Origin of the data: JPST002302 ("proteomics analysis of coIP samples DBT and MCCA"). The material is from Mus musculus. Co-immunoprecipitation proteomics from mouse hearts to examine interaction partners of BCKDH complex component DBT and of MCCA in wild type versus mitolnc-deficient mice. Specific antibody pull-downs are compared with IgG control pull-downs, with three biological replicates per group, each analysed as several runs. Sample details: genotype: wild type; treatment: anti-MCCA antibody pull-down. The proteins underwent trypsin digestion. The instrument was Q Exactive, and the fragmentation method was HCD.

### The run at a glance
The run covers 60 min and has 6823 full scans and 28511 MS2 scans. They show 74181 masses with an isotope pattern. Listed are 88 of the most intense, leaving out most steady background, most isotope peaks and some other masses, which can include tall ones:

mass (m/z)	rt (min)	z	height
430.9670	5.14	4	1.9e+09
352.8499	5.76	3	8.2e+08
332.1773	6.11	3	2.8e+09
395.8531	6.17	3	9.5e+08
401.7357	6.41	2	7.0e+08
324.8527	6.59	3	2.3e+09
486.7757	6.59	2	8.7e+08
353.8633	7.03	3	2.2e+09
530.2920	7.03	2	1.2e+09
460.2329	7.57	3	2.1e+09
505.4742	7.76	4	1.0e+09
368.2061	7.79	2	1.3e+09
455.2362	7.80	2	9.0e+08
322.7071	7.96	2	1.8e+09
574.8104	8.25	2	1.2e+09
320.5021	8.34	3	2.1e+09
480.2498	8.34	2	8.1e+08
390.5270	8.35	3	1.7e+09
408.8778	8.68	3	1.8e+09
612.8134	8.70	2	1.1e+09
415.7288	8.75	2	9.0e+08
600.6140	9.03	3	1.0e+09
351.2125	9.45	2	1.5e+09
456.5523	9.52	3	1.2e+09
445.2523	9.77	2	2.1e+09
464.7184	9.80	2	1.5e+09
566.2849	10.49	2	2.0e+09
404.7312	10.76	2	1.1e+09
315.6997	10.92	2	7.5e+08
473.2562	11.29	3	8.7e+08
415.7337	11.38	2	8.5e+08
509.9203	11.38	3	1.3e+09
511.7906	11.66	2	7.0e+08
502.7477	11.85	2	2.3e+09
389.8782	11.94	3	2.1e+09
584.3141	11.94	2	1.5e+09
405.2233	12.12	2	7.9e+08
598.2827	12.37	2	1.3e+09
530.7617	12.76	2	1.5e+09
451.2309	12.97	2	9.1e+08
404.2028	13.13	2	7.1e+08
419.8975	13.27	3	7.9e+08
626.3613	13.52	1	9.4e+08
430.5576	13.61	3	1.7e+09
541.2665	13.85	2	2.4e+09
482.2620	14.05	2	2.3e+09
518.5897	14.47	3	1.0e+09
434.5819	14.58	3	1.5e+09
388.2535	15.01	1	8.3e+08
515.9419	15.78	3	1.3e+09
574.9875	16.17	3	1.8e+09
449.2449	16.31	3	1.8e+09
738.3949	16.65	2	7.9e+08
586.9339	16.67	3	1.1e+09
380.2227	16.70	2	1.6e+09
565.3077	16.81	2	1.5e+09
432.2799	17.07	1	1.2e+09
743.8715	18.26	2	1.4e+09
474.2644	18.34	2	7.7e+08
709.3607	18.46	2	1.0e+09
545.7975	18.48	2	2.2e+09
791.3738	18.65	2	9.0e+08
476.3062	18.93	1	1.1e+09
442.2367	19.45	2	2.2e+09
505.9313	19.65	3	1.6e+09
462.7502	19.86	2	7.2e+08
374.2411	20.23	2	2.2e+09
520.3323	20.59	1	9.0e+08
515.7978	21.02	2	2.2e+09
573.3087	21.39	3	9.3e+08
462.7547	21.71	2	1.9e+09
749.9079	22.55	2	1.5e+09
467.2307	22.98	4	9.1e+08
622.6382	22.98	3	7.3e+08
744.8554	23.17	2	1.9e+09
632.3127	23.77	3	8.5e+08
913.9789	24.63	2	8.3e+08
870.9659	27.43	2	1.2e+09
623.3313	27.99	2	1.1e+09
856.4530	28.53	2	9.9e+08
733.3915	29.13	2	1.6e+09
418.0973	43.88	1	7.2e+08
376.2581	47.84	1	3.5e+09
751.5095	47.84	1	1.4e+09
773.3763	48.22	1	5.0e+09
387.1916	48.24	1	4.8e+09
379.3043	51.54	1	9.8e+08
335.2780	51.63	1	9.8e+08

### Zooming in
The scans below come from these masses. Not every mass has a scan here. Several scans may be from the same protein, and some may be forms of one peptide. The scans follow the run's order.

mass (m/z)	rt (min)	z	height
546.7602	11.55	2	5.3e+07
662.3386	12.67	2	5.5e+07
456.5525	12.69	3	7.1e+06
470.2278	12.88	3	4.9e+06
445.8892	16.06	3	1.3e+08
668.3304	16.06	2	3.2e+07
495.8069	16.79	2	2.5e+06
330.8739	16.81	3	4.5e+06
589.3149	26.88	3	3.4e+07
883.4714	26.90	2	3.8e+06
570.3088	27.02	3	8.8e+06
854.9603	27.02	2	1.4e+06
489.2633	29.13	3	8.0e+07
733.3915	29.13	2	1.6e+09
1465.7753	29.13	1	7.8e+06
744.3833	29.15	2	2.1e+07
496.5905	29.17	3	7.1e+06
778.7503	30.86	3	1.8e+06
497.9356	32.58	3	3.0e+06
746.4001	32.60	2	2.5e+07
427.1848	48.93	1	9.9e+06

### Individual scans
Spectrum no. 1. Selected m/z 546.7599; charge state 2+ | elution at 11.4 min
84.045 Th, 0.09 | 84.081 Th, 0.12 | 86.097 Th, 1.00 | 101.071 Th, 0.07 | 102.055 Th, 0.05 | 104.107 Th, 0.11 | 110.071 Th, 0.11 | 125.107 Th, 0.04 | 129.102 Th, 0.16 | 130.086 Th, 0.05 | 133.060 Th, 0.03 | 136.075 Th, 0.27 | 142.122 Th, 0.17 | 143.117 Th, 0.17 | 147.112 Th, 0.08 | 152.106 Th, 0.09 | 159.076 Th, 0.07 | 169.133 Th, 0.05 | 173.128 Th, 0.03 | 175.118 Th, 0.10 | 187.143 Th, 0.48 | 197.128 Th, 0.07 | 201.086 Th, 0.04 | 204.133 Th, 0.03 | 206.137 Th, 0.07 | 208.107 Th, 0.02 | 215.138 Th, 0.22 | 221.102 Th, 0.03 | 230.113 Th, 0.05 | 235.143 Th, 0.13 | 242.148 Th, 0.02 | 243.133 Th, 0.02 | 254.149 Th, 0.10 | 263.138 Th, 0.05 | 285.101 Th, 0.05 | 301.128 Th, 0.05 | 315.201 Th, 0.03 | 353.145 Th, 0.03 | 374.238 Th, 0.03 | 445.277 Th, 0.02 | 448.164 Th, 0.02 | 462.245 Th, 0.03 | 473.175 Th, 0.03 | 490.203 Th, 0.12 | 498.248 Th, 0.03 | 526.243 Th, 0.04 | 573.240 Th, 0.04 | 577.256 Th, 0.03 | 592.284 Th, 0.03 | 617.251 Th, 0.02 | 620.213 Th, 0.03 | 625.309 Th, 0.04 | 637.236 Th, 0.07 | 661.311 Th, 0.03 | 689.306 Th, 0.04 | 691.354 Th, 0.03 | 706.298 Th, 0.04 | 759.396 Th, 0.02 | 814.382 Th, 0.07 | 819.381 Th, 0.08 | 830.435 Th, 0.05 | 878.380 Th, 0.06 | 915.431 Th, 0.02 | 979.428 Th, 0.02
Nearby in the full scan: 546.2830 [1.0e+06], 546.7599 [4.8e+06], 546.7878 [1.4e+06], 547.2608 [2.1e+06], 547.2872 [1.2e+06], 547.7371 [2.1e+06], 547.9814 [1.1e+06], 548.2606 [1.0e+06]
Putative peptide: LTGAIM[+15.9949]HYGN (confidence 99%)
Protein: Myosin-6 (Myh6, Q02566)
Fragment annotation: 86.097 (imm. L/I), 110.071 (imm. H), 133.060 (y1), 136.075 (imm. Y), 159.076 (internal TG), 187.143 (a2), 197.128 (b2-18), 215.138 (b2), 230.113 (internal TGA), 242.148 (internal GAI), 254.149 (b3-18), 285.101 (internal M[+15.9949]H), 301.128 (internal HY), 353.145 (y3), 448.164 (internal M[+15.9949]HY), 473.175 (y4-17), 490.203 (y4), 573.240 (y5-64), 620.213 (y5-17), 637.236 (y5), 814.382 (y8-64), 878.380 (y8), 915.431 (y9-64), 979.428 (y9)

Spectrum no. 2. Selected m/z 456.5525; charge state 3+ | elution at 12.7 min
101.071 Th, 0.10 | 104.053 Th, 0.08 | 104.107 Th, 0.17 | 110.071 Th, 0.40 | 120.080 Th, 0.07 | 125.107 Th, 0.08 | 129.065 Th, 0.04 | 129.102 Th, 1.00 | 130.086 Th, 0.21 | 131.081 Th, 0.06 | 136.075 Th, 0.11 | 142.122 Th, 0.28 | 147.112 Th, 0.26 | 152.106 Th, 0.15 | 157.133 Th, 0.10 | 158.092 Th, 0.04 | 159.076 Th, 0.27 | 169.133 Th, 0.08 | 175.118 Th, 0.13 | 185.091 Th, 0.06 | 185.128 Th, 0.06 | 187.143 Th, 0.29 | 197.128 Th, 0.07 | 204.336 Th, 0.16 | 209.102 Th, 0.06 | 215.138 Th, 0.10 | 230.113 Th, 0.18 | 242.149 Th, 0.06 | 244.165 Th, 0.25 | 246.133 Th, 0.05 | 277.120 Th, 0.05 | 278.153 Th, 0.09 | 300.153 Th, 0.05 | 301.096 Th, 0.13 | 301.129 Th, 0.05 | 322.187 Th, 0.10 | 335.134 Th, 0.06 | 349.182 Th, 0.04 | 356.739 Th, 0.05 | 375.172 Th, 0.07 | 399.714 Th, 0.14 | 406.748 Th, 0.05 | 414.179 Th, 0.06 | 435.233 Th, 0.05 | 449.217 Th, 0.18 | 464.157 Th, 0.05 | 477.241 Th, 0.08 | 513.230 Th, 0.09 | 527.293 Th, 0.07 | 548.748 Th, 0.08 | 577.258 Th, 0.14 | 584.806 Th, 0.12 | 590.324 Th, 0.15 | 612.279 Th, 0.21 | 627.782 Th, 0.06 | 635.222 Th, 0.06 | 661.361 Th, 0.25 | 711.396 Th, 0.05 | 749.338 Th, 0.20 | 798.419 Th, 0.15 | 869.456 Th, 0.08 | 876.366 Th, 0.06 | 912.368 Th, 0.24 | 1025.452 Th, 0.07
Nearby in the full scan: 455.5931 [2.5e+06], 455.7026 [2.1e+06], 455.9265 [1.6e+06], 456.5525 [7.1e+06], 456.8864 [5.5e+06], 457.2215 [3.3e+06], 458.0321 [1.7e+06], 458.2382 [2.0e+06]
Putative peptide: LTGAIM[+31.9898]HYGNMK (confidence 90%)
Protein: Myosin-6 (Myh6, Q02566)
Fragment annotation: 104.053 (imm. M), 110.071 (imm. H), 129.102 (y1-18), 130.086 (y1-17), 136.075 (imm. Y), 147.112 (y1), 187.143 (a2), 197.128 (b2-18), 215.138 (b2), 230.113 (internal TGA), 242.149 (internal GAI), 244.165 (a3), 278.153 (y2), 335.134 (internal YGN), 375.172 (y6(2+)), 414.179 (internal IM[+31.9898]H), 449.217 (y4), 464.157 (internal M[+31.9898]HY), 513.230 (y8(2+)), 548.748 (y9(2+)), 577.258 (y10(2+)), 612.279 (y5), 627.782 (y11(2+)), 749.338 (y6), 912.368 (y7), 1025.452 (y8)

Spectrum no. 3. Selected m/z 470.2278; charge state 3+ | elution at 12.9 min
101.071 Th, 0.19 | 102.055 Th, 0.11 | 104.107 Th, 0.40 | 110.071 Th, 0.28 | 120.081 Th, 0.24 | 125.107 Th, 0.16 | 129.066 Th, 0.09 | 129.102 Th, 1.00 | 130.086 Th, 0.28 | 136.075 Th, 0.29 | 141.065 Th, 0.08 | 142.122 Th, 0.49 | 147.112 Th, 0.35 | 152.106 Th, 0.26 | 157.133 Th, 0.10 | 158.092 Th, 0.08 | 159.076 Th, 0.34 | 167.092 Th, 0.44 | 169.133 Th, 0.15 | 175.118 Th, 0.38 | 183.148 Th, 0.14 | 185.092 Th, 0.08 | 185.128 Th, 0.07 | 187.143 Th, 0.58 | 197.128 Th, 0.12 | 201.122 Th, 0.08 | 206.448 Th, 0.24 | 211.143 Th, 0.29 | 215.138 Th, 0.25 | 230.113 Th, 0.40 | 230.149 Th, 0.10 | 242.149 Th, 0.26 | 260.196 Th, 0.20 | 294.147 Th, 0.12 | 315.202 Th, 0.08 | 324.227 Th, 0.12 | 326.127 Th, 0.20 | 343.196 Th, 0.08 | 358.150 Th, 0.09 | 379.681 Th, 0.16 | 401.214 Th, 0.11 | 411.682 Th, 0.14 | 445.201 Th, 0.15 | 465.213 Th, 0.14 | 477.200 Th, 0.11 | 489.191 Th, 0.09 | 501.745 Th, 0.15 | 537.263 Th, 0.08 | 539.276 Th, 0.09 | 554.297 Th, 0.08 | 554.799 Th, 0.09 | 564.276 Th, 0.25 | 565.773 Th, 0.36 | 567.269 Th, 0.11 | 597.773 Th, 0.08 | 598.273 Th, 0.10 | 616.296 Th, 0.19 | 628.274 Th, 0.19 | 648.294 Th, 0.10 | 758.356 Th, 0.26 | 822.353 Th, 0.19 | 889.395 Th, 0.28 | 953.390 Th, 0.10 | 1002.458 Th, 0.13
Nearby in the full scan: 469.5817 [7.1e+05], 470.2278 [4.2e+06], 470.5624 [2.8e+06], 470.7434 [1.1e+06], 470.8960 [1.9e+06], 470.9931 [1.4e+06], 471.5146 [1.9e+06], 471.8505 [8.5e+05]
Against scan 2, this peptide measures about 41.03 Da heavier. The peaks in common include that scan's b2 and y1. Moved by the same mass, divided by the ion's charge: scan 2's y7 to 953.390, y10(2+) to 597.773, y11(2+) to 648.294.
Putative peptide: LTGAIMH[+57.0215]YGNM[+15.9949]K (confidence 90%)
Protein: Myosin-6 (Myh6, Q02566)
Fragment annotation: 110.071 (imm. H), 129.102 (y1-18), 130.086 (y1-17), 136.075 (imm. Y), 147.112 (y1), 187.143 (a2), 197.128 (b2-18), 215.138 (b2), 230.113 (internal TGA), 230.149 (y2-64), 242.149 (internal GAI), 294.147 (y2), 315.202 (a4), 343.196 (b4), 379.681 (y6-64(2+)), 401.214 (y4-64), 411.682 (y6(2+)), 445.201 (y7-64(2+)), 465.213 (y4), 477.200 (y7(2+)), 489.191 (internal MH[+57.0215]Y), 564.276 (y5-64), 565.773 (y10-64(2+)), 597.773 (y10(2+)), 598.273 (y10(2+) 13C), 616.296 (y11-64(2+)), 628.274 (y5), 648.294 (y11(2+)), 758.356 (y6-64), 822.353 (y6), 889.395 (y7-64), 953.390 (y7)

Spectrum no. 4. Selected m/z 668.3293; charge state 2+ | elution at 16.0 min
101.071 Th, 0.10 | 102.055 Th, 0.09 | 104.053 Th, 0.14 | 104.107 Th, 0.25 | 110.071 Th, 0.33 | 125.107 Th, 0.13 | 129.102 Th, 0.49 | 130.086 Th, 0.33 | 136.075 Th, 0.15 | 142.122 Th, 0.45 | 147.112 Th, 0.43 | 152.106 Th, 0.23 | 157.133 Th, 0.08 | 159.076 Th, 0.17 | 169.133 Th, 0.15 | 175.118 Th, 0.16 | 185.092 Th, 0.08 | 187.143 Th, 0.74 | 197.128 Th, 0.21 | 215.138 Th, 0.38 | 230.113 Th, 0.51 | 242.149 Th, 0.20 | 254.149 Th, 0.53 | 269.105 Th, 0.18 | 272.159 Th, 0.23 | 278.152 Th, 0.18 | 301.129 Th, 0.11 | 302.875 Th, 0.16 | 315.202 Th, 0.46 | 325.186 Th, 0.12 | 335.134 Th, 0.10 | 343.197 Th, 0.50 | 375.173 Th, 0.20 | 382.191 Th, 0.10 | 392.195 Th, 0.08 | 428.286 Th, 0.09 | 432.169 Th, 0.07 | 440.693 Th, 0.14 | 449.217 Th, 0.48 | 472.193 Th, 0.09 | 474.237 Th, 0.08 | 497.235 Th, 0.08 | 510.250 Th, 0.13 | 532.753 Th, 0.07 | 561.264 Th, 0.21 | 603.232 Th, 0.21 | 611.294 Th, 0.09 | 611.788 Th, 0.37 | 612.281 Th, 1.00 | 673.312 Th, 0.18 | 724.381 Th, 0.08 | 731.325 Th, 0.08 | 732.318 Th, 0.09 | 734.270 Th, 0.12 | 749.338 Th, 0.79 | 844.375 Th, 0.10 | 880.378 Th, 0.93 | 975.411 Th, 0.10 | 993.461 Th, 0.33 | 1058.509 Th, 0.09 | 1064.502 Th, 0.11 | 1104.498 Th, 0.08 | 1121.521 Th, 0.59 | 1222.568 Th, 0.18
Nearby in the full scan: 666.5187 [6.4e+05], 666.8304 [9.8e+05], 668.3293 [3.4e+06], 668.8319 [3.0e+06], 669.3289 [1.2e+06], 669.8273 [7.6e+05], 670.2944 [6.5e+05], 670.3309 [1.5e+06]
Compared with scan 2, this peptide measures about 31.99 Da lighter. Recurring here: that scan's b2, y1, y2, y4, y5, y6 and y6(2+). Moved by the same mass, divided by the ion's charge: scan 2's y7 to 880.378, y8 to 993.461, y8(2+) to 497.235, y9(2+) to 532.753, y10(2+) to 561.264.
Putative peptide: LTGAIMHYGNMK (confidence 99%)
Protein: Myosin-6 (Myh6, Q02566)
Fragment annotation: 104.053 (imm. M), 110.071 (imm. H), 129.102 (y1-18), 130.086 (y1-17), 136.075 (imm. Y), 147.112 (y1), 159.076 (internal TG), 187.143 (a2), 197.128 (b2-18), 215.138 (b2), 230.113 (internal TGA), 242.149 (internal GAI), 254.149 (b3-18), 269.105 (internal MH), 272.159 (b3), 278.152 (y2), 301.129 (internal HY), 315.202 (a4), 325.186 (b4-18), 335.134 (internal YGN), 343.197 (b4), 375.173 (y6(2+)), 382.191 (internal IMH), 392.195 (y3), 432.169 (internal MHY), 440.693 (y7(2+)), 449.217 (y4), 472.193 (internal HYGN), 497.235 (y8(2+)), 532.753 (y9(2+)), 561.264 (y10(2+)), 611.788 (y11(2+)), 612.281 (y5), 724.381 (b7), 732.318 (y6-17), 749.338 (y6), 880.378 (y7), 993.461 (y8), 1058.509 (b10), 1064.502 (y9), 1104.498 (y10-17), 1121.521 (y10), 1222.568 (y11)

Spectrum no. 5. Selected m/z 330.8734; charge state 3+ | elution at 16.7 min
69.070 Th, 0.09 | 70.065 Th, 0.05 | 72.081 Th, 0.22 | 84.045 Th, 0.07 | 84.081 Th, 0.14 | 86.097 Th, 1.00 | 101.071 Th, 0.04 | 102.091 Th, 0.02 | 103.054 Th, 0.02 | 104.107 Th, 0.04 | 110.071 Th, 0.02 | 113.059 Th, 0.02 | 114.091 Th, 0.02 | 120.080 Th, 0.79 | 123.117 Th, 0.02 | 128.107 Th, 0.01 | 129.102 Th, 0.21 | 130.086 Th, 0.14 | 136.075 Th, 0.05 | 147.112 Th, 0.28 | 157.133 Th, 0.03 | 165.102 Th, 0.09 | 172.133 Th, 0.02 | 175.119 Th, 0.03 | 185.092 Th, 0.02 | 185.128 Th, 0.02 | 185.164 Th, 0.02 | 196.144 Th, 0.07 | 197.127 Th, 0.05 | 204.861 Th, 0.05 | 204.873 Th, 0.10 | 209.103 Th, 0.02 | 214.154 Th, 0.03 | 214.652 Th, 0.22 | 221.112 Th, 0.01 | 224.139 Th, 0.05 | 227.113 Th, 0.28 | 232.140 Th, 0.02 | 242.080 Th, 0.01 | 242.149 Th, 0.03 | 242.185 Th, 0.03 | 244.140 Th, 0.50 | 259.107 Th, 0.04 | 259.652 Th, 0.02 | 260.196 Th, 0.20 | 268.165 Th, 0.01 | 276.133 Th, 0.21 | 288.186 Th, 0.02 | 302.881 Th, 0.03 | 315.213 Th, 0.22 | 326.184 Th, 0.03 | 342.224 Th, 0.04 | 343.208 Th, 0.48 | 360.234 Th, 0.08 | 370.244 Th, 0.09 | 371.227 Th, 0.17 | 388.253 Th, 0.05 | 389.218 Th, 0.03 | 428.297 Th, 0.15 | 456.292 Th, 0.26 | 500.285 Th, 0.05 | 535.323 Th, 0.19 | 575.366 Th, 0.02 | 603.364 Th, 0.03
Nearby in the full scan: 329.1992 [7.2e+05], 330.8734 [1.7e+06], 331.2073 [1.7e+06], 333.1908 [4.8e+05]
Putative peptide: SRVIFQLK (confidence 99%)
Protein: Myosin-6 (Myh6, Q02566) (or a close relative)
Fragment annotation: 72.081 (imm. V), 84.045 (imm. Q-17), 84.081 (imm. K-17), 86.097 (imm. L/I), 101.071 (imm. Q), 120.080 (imm. F), 129.102 (y1-18), 130.086 (y1-17), 147.112 (y1), 214.154 (internal QL-28), 227.113 (b2-17), 242.149 (internal QL), 242.185 (y2-18), 244.140 (b2), 259.652 (y4-17(2+)), 260.196 (y2), 268.165 (y4(2+)), 276.133 (internal FQ), 315.213 (a3), 326.184 (b3-17), 343.208 (b3), 370.244 (y3-18), 371.227 (y3-17), 388.253 (y3), 389.218 (internal IFQ), 428.297 (a4), 456.292 (b4), 535.323 (y4), 575.366 (a5), 603.364 (b5)

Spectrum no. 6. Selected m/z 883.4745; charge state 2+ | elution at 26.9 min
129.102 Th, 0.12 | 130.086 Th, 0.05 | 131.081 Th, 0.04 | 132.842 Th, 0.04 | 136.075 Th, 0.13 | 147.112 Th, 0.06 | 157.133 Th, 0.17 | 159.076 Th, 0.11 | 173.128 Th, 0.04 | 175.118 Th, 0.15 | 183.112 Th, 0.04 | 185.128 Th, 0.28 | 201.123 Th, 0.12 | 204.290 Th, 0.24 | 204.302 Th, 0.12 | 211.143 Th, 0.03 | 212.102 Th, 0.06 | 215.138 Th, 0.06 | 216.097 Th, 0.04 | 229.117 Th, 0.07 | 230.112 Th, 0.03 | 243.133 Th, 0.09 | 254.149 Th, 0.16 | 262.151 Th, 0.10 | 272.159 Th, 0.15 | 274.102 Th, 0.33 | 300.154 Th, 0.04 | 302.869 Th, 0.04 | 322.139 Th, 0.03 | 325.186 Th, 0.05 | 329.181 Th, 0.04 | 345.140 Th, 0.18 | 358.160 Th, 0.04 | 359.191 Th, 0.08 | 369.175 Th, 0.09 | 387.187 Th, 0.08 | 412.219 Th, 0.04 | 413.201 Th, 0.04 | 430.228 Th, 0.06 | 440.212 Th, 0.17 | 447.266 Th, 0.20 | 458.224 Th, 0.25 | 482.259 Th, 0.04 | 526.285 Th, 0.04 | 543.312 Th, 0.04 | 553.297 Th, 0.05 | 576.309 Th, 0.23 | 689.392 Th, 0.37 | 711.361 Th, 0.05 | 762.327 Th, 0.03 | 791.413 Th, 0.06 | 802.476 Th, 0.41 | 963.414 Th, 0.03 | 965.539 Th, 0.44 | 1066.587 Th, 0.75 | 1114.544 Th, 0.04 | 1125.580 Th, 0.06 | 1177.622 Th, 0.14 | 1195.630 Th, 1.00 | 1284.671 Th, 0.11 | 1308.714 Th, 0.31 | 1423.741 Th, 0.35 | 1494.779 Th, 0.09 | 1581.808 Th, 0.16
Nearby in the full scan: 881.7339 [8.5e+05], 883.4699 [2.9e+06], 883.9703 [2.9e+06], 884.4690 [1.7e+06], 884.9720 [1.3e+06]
Putative peptide: LASADIETYLLEK[+57.0215]SR (confidence 90%)
Protein: Myosin-6 (Myh6, Q02566) (or a close relative)
Fragment annotation: 131.081 (internal AS-28), 136.075 (imm. Y), 157.133 (a2), 159.076 (internal AS), 175.118 (y1), 185.128 (b2), 201.123 (internal DI-28), 212.102 (internal ASA-18), 215.138 (internal IE-28), 229.117 (internal DI), 230.112 (internal ASA), 243.133 (internal IE), 254.149 (b3-18), 262.151 (y2), 272.159 (b3), 274.102 (internal SAD), 300.154 (internal ADI), 325.186 (b4-18), 345.140 (internal ASAD), 358.160 (internal DIE), 387.187 (internal SADI), 430.228 (a5), 440.212 (b5-18), 447.266 (y3), 458.224 (b5), 553.297 (b6-18), 576.309 (y4), 689.392 (y5), 791.413 (y13(2+)), 802.476 (y6), 965.539 (y7), 1066.587 (y8), 1177.622 (y9-18), 1195.630 (y9), 1308.714 (y10), 1423.741 (y11), 1494.779 (y12), 1581.808 (y13)

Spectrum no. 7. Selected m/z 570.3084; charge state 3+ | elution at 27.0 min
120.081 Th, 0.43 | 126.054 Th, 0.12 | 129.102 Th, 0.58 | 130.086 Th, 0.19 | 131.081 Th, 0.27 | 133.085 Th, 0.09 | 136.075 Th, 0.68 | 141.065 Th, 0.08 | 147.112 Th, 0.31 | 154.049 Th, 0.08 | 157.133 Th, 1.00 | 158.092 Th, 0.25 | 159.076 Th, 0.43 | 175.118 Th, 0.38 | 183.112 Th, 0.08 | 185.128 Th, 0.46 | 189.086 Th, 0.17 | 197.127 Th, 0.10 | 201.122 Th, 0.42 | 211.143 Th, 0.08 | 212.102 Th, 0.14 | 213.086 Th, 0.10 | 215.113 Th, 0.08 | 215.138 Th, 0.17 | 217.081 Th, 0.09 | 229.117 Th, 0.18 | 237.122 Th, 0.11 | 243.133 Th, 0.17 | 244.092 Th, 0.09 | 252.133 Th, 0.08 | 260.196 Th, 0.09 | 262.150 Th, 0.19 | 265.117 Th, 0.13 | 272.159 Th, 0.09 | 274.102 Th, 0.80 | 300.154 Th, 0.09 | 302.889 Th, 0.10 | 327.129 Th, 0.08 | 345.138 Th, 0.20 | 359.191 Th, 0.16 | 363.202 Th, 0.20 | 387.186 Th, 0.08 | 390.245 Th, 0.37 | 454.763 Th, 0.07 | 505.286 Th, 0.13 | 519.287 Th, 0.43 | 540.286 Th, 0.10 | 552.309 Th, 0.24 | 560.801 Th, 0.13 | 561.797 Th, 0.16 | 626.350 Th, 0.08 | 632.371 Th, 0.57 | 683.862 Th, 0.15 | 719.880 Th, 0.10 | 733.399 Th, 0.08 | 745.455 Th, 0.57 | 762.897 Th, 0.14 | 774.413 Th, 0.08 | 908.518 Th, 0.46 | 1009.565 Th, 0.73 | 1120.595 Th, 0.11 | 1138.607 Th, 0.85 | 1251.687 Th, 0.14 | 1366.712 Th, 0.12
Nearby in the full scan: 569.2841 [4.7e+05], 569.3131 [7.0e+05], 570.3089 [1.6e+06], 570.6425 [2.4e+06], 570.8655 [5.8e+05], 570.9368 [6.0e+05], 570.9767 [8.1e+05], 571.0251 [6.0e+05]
Relative to scan 6, the neutral mass is about 57.03 Da lighter. Recurring here: that scan's b2, b3, y1 and y2. Moved by the same mass: that scan's y3 to 390.245, y4 to 519.287, y5 to 632.371, y6 to 745.455, y7 to 908.518.
Putative peptide: LASADIETYLLEKSR (confidence 99%)
Protein: Myosin-6 (Myh6, Q02566) (or a close relative)
Fragment annotation: 131.081 (internal AS-28), 136.075 (imm. Y), 141.065 (internal AS-18), 157.133 (a2), 158.092 (y1-17), 159.076 (internal AS), 175.118 (y1), 185.128 (b2), 201.122 (internal DI-28), 215.138 (internal IE-28), 229.117 (internal DI), 237.122 (internal TY-28), 243.133 (internal IE), 262.150 (y2), 265.117 (internal TY), 272.159 (b3), 274.102 (internal SAD), 300.154 (internal ADI), 345.138 (internal ASAD), 387.186 (internal SADI), 390.245 (y3), 454.763 (y7(2+)), 505.286 (y8(2+)), 519.287 (y4), 560.801 (y9-18(2+)), 626.350 (y10(2+)), 632.371 (y5), 683.862 (y11(2+)), 745.455 (y6), 762.897 (y13(2+)), 908.518 (y7), 1009.565 (y8), 1120.595 (y9-18), 1138.607 (y9), 1251.687 (y10), 1366.712 (y11)

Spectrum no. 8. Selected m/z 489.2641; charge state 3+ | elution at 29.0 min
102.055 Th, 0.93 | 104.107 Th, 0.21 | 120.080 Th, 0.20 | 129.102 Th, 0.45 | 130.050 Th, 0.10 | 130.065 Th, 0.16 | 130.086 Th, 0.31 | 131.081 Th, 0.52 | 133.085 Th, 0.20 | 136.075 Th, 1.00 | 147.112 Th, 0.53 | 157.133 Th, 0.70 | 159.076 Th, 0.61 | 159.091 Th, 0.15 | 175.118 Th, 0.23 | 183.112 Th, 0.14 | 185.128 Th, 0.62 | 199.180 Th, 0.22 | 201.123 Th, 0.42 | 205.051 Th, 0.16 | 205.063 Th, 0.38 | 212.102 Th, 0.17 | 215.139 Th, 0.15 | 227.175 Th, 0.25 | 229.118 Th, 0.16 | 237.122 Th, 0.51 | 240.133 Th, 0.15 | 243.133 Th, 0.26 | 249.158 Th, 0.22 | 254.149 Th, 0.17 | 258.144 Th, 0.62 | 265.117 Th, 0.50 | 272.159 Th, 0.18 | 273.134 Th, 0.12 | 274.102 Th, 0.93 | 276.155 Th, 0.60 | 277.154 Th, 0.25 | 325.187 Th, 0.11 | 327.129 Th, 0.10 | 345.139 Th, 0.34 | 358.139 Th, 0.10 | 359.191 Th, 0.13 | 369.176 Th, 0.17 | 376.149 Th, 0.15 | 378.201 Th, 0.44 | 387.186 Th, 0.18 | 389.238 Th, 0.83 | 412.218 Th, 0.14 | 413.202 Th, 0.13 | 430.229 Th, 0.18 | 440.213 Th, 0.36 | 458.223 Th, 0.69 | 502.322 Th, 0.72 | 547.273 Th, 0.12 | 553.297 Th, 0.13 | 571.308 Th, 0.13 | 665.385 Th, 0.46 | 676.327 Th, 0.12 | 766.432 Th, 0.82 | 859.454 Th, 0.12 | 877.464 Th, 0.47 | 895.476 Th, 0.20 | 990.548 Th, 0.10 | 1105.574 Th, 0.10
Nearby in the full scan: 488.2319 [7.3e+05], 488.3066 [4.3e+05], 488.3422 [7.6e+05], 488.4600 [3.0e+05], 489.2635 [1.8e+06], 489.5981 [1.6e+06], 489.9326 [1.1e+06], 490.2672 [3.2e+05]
Against scan 7, the neutral mass is about 243.13 Da lighter. Recurring here: that scan's b2 and b3. Moved by the same mass: scan 7's y3 to 147.112 (y1 here), y4 to 276.155 (y2 here), y5 to 389.238 (y3 here), y6 to 502.322 (y4 here), y7 to 665.385 (y5 here).
Putative peptide: LASADIETYLLEK (confidence 99%)
Protein: Myosin-6 (Myh6, Q02566) (or a close relative)
Fragment annotation: 102.055 (imm. E), 129.102 (y1-18), 130.086 (y1-17), 131.081 (internal AS-28), 136.075 (imm. Y), 147.112 (y1), 157.133 (a2), 159.076 (internal AS), 185.128 (b2), 199.180 (internal LL-28), 201.123 (internal DI-28), 215.139 (internal IE-28), 227.175 (internal LL), 229.118 (internal DI), 237.122 (internal TY-28), 243.133 (internal IE), 249.158 (internal YL-28), 254.149 (b3-18), 258.144 (y2-18), 265.117 (internal TY), 272.159 (b3), 274.102 (internal SAD), 276.155 (y2), 277.154 (internal YL), 325.187 (b4-18), 345.139 (internal ASAD), 378.201 (internal TYL), 387.186 (internal SADI), 389.238 (y3), 430.229 (a5), 440.213 (b5-18), 458.223 (b5), 502.322 (y4), 553.297 (b6-18), 571.308 (b6), 665.385 (y5), 766.432 (y6), 877.464 (y7-18), 895.476 (y7), 990.548 (y8-18), 1105.574 (y9-18)

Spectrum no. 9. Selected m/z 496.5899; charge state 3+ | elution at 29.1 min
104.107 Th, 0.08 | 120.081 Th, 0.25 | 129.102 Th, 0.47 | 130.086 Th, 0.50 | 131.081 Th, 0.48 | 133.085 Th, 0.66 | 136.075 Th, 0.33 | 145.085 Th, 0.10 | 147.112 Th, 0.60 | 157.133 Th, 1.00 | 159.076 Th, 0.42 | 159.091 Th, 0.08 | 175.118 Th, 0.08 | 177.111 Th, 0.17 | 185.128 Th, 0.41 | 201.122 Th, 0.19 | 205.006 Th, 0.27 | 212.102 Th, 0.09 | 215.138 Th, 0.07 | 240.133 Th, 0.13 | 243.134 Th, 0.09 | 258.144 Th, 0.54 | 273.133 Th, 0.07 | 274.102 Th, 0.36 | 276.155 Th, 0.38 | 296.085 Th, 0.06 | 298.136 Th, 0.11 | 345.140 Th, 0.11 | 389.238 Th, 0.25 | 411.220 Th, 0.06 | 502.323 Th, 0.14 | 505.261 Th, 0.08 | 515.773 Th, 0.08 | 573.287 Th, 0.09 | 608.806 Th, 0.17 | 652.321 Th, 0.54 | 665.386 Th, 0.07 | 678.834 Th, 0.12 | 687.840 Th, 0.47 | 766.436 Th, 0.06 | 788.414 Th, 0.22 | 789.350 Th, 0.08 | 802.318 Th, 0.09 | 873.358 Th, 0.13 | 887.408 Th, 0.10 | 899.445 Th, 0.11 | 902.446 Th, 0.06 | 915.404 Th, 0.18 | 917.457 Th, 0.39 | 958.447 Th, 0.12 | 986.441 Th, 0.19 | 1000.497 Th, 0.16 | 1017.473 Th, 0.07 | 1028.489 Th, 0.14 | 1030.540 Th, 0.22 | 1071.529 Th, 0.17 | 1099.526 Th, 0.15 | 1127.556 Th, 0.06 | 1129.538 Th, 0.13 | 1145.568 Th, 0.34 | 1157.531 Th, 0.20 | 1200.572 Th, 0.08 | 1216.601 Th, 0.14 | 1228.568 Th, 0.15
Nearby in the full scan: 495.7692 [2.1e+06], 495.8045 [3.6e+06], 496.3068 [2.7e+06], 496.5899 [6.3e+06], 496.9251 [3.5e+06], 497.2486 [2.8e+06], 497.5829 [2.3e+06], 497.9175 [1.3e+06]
Relative to scan 8, the neutral mass is about 21.98 Da heavier. The peaks in common include scan 8's b2, y1, y2, y3, y4, y5 and y6. Shifted by that mass: scan 8's y7 to 917.457.
Putative peptide: LASADIETYLLEK with a sodium ion in place of a proton (+21.982 Da) (unlocalised) (confidence 90%)
Protein: Myosin-6 (Myh6, Q02566) (or a close relative)
Fragment annotation: 129.102 (y1-18), 130.086 (y1-17), 131.081 (internal AS-28), 136.075 (imm. Y), 147.112 (y1), 157.133 (a2), 159.076 (internal AS), 185.128 (b2), 215.138 (internal LE-28), 243.134 (internal LE), 258.144 (y2-18), 274.102 (internal SAD), 276.155 (y2), 345.140 (internal ASAD), 389.238 (y3), 502.323 (y4), 515.773 (y8(2+)), 573.287 (y9(2+)), 608.806 (y10(2+)), 652.321 (y11(2+)), 665.386 (y5), 678.834 (y12-18(2+)), 687.840 (y12(2+)), 766.436 (y6), 899.445 (y7-18), 917.457 (y7), 958.447 (a9), 986.441 (b9), 1030.540 (y8), 1071.529 (a10), 1099.526 (b10), 1127.556 (y9-18), 1145.568 (y9), 1216.601 (y10)

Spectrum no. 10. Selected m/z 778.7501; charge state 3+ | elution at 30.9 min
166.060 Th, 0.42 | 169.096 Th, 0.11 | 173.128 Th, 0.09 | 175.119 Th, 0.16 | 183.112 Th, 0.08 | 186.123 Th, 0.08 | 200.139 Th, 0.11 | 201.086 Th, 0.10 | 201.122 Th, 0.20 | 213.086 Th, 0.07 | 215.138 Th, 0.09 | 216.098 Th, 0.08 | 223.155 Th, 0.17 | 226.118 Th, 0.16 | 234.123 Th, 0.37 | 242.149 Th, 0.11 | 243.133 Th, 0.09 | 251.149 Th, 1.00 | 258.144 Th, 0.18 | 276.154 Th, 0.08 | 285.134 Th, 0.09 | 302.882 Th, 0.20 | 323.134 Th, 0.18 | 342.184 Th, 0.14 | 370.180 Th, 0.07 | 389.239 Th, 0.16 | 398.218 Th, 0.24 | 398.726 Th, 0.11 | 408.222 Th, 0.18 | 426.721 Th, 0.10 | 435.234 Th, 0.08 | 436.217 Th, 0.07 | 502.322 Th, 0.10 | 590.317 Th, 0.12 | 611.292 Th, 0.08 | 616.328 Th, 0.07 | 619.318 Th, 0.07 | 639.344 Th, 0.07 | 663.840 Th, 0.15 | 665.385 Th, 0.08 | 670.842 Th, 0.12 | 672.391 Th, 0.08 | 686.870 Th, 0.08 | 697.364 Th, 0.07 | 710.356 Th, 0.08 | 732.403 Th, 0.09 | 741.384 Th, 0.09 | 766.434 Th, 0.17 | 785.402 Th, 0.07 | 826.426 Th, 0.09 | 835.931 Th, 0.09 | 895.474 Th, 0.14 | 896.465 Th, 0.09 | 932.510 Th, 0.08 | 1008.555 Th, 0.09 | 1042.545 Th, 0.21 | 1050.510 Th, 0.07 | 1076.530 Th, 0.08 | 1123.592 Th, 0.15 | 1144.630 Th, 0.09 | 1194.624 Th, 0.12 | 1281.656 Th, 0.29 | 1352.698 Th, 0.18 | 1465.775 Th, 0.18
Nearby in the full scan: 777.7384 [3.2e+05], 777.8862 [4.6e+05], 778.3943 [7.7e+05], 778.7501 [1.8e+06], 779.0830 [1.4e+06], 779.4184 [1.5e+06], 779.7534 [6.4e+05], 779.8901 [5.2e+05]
Against scan 8, this peptide measures about 868.46 Da heavier. Shared peaks include scan 8's y2, y3, y4, y5, y6 and y7.
Putative peptide: IHFGATGK[+57.0215]LASADIETYLLEK (confidence 70%)
Protein: Myosin-6 (Myh6, Q02566) (or a close relative), if the peptide is right
Fragment annotation: 215.138 (internal IE-28), 223.155 (a2), 243.133 (internal IE), 251.149 (b2), 258.144 (y2-18), 276.154 (y2), 285.134 (internal HF), 389.239 (y3), 398.218 (b3), 426.721 (b8-17(2+)), 435.234 (b8(2+)), 502.322 (y4), 663.840 (b13(2+)), 665.385 (y5), 766.434 (y6), 826.426 (b16-18(2+)), 895.474 (y7), 896.465 (y16-17(2+)), 1008.555 (y8), 1042.545 (y19(2+)), 1123.592 (y9), 1194.624 (y10), 1281.656 (y11), 1352.698 (y12), 1465.775 (y13)

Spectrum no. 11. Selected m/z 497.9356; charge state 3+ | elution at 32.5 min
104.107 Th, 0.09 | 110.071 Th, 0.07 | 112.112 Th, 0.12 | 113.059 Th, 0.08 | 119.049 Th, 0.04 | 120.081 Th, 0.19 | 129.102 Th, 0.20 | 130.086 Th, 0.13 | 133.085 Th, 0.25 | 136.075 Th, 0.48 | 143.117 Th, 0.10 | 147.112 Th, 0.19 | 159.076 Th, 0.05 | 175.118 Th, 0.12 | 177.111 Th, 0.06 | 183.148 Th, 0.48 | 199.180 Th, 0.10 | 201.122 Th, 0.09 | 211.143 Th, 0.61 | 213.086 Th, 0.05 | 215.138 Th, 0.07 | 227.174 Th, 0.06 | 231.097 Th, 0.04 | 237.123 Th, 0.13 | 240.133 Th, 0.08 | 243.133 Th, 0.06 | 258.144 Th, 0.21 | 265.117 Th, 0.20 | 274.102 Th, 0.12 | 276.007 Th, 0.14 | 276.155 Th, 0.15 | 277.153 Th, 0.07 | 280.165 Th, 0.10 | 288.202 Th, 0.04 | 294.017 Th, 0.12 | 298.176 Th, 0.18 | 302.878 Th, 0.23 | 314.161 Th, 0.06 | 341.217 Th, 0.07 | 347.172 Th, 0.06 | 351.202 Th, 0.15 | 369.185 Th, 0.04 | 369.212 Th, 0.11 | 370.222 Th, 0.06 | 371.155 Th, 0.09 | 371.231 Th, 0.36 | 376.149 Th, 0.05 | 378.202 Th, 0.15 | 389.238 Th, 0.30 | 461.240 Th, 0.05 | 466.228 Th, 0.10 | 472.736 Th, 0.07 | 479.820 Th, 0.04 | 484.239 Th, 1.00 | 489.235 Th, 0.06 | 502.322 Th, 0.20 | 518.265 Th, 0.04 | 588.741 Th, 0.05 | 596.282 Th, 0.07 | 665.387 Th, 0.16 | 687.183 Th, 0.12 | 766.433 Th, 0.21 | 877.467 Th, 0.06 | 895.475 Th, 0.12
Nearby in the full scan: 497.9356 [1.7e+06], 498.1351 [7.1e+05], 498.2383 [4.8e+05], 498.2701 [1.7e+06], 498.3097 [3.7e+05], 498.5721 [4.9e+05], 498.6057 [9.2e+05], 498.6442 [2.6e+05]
Against scan 8, this peptide measures about 26.01 Da heavier. Shared peaks include scan 8's y1, y2, y3, y4, y5, y6 and y7. Shifted by that mass: that scan's b2 to 211.143, b3 to 298.176, b5 to 484.239.
Putative peptide: [+26.0157]-LASADIETYLLEK (confidence 90%)
Protein: Myosin-6 (Myh6, Q02566) (or a close relative)
Fragment annotation: 112.112 (a1), 129.102 (y1-18), 130.086 (y1-17), 136.075 (imm. Y), 147.112 (y1), 159.076 (internal AS), 183.148 (a2), 199.180 (internal LL-28), 211.143 (b2), 213.086 (internal ET-18), 215.138 (internal IE-28), 227.174 (internal LL), 231.097 (internal ET), 237.123 (internal TY-28), 243.133 (internal IE), 258.144 (y2-18), 265.117 (internal TY), 274.102 (internal SAD), 276.155 (y2), 277.153 (internal YL), 280.165 (b3-18), 298.176 (b3), 341.217 (a4), 351.202 (b4-18), 369.212 (b4), 371.231 (y3-18), 378.202 (internal TYL), 389.238 (y3), 466.228 (b5-18), 484.239 (b5), 502.322 (y4), 665.387 (y5), 766.433 (y6), 877.467 (y7-18), 895.475 (y7)

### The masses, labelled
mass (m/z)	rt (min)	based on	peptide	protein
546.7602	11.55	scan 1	LTGAIM[+15.9949]HYGN	Myh6
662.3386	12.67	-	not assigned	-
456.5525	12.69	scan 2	LTGAIM[+31.9898]HYGNMK	Myh6
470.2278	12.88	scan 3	LTGAIMH[+57.0215]YGNM[+15.9949]K	Myh6
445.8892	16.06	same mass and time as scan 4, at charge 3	LTGAIMHYGNMK	Myh6
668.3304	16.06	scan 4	LTGAIMHYGNMK	Myh6
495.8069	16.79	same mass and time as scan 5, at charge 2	SRVIFQLK	Myh6 (or a close relative)
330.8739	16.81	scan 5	SRVIFQLK	Myh6 (or a close relative)
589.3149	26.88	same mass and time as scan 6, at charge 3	LASADIETYLLEK[+57.0215]SR	Myh6 (or a close relative)
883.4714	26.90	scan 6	LASADIETYLLEK[+57.0215]SR	Myh6 (or a close relative)
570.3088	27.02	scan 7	LASADIETYLLEKSR	Myh6 (or a close relative)
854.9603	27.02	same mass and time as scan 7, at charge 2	LASADIETYLLEKSR	Myh6 (or a close relative)
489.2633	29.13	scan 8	LASADIETYLLEK	Myh6 (or a close relative)
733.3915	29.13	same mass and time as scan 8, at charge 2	LASADIETYLLEK	Myh6 (or a close relative)
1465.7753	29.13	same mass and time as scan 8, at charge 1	LASADIETYLLEK	Myh6 (or a close relative)
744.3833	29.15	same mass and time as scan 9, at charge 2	LASADIETYLLEK, carrying a sodium ion in place of a proton (+21.982 Da) at an undetermined site	Myh6 (or a close relative)
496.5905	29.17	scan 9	LASADIETYLLEK, carrying a sodium ion in place of a proton (+21.982 Da) at an undetermined site	Myh6 (or a close relative)
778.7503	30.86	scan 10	IHFGATGK[+57.0215]LASADIETYLLEK (uncertain)	Myh6 (or a close relative), if the peptide is right
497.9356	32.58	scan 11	[+26.0157]-LASADIETYLLEK	Myh6 (or a close relative)
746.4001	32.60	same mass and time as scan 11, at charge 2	[+26.0157]-LASADIETYLLEK	Myh6 (or a close relative)
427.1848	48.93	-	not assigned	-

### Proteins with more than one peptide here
- Scans 1, 2, 3, 4, 5, 6, 7, 8, 9 and 11: 5 peptides of Myosin-6 (Myh6, Q02566). These scans cover residues 259-279 and 353-364 of its 1938 residues. 3 of the peptides could also come from a close relative. Scan 10 may belong here too.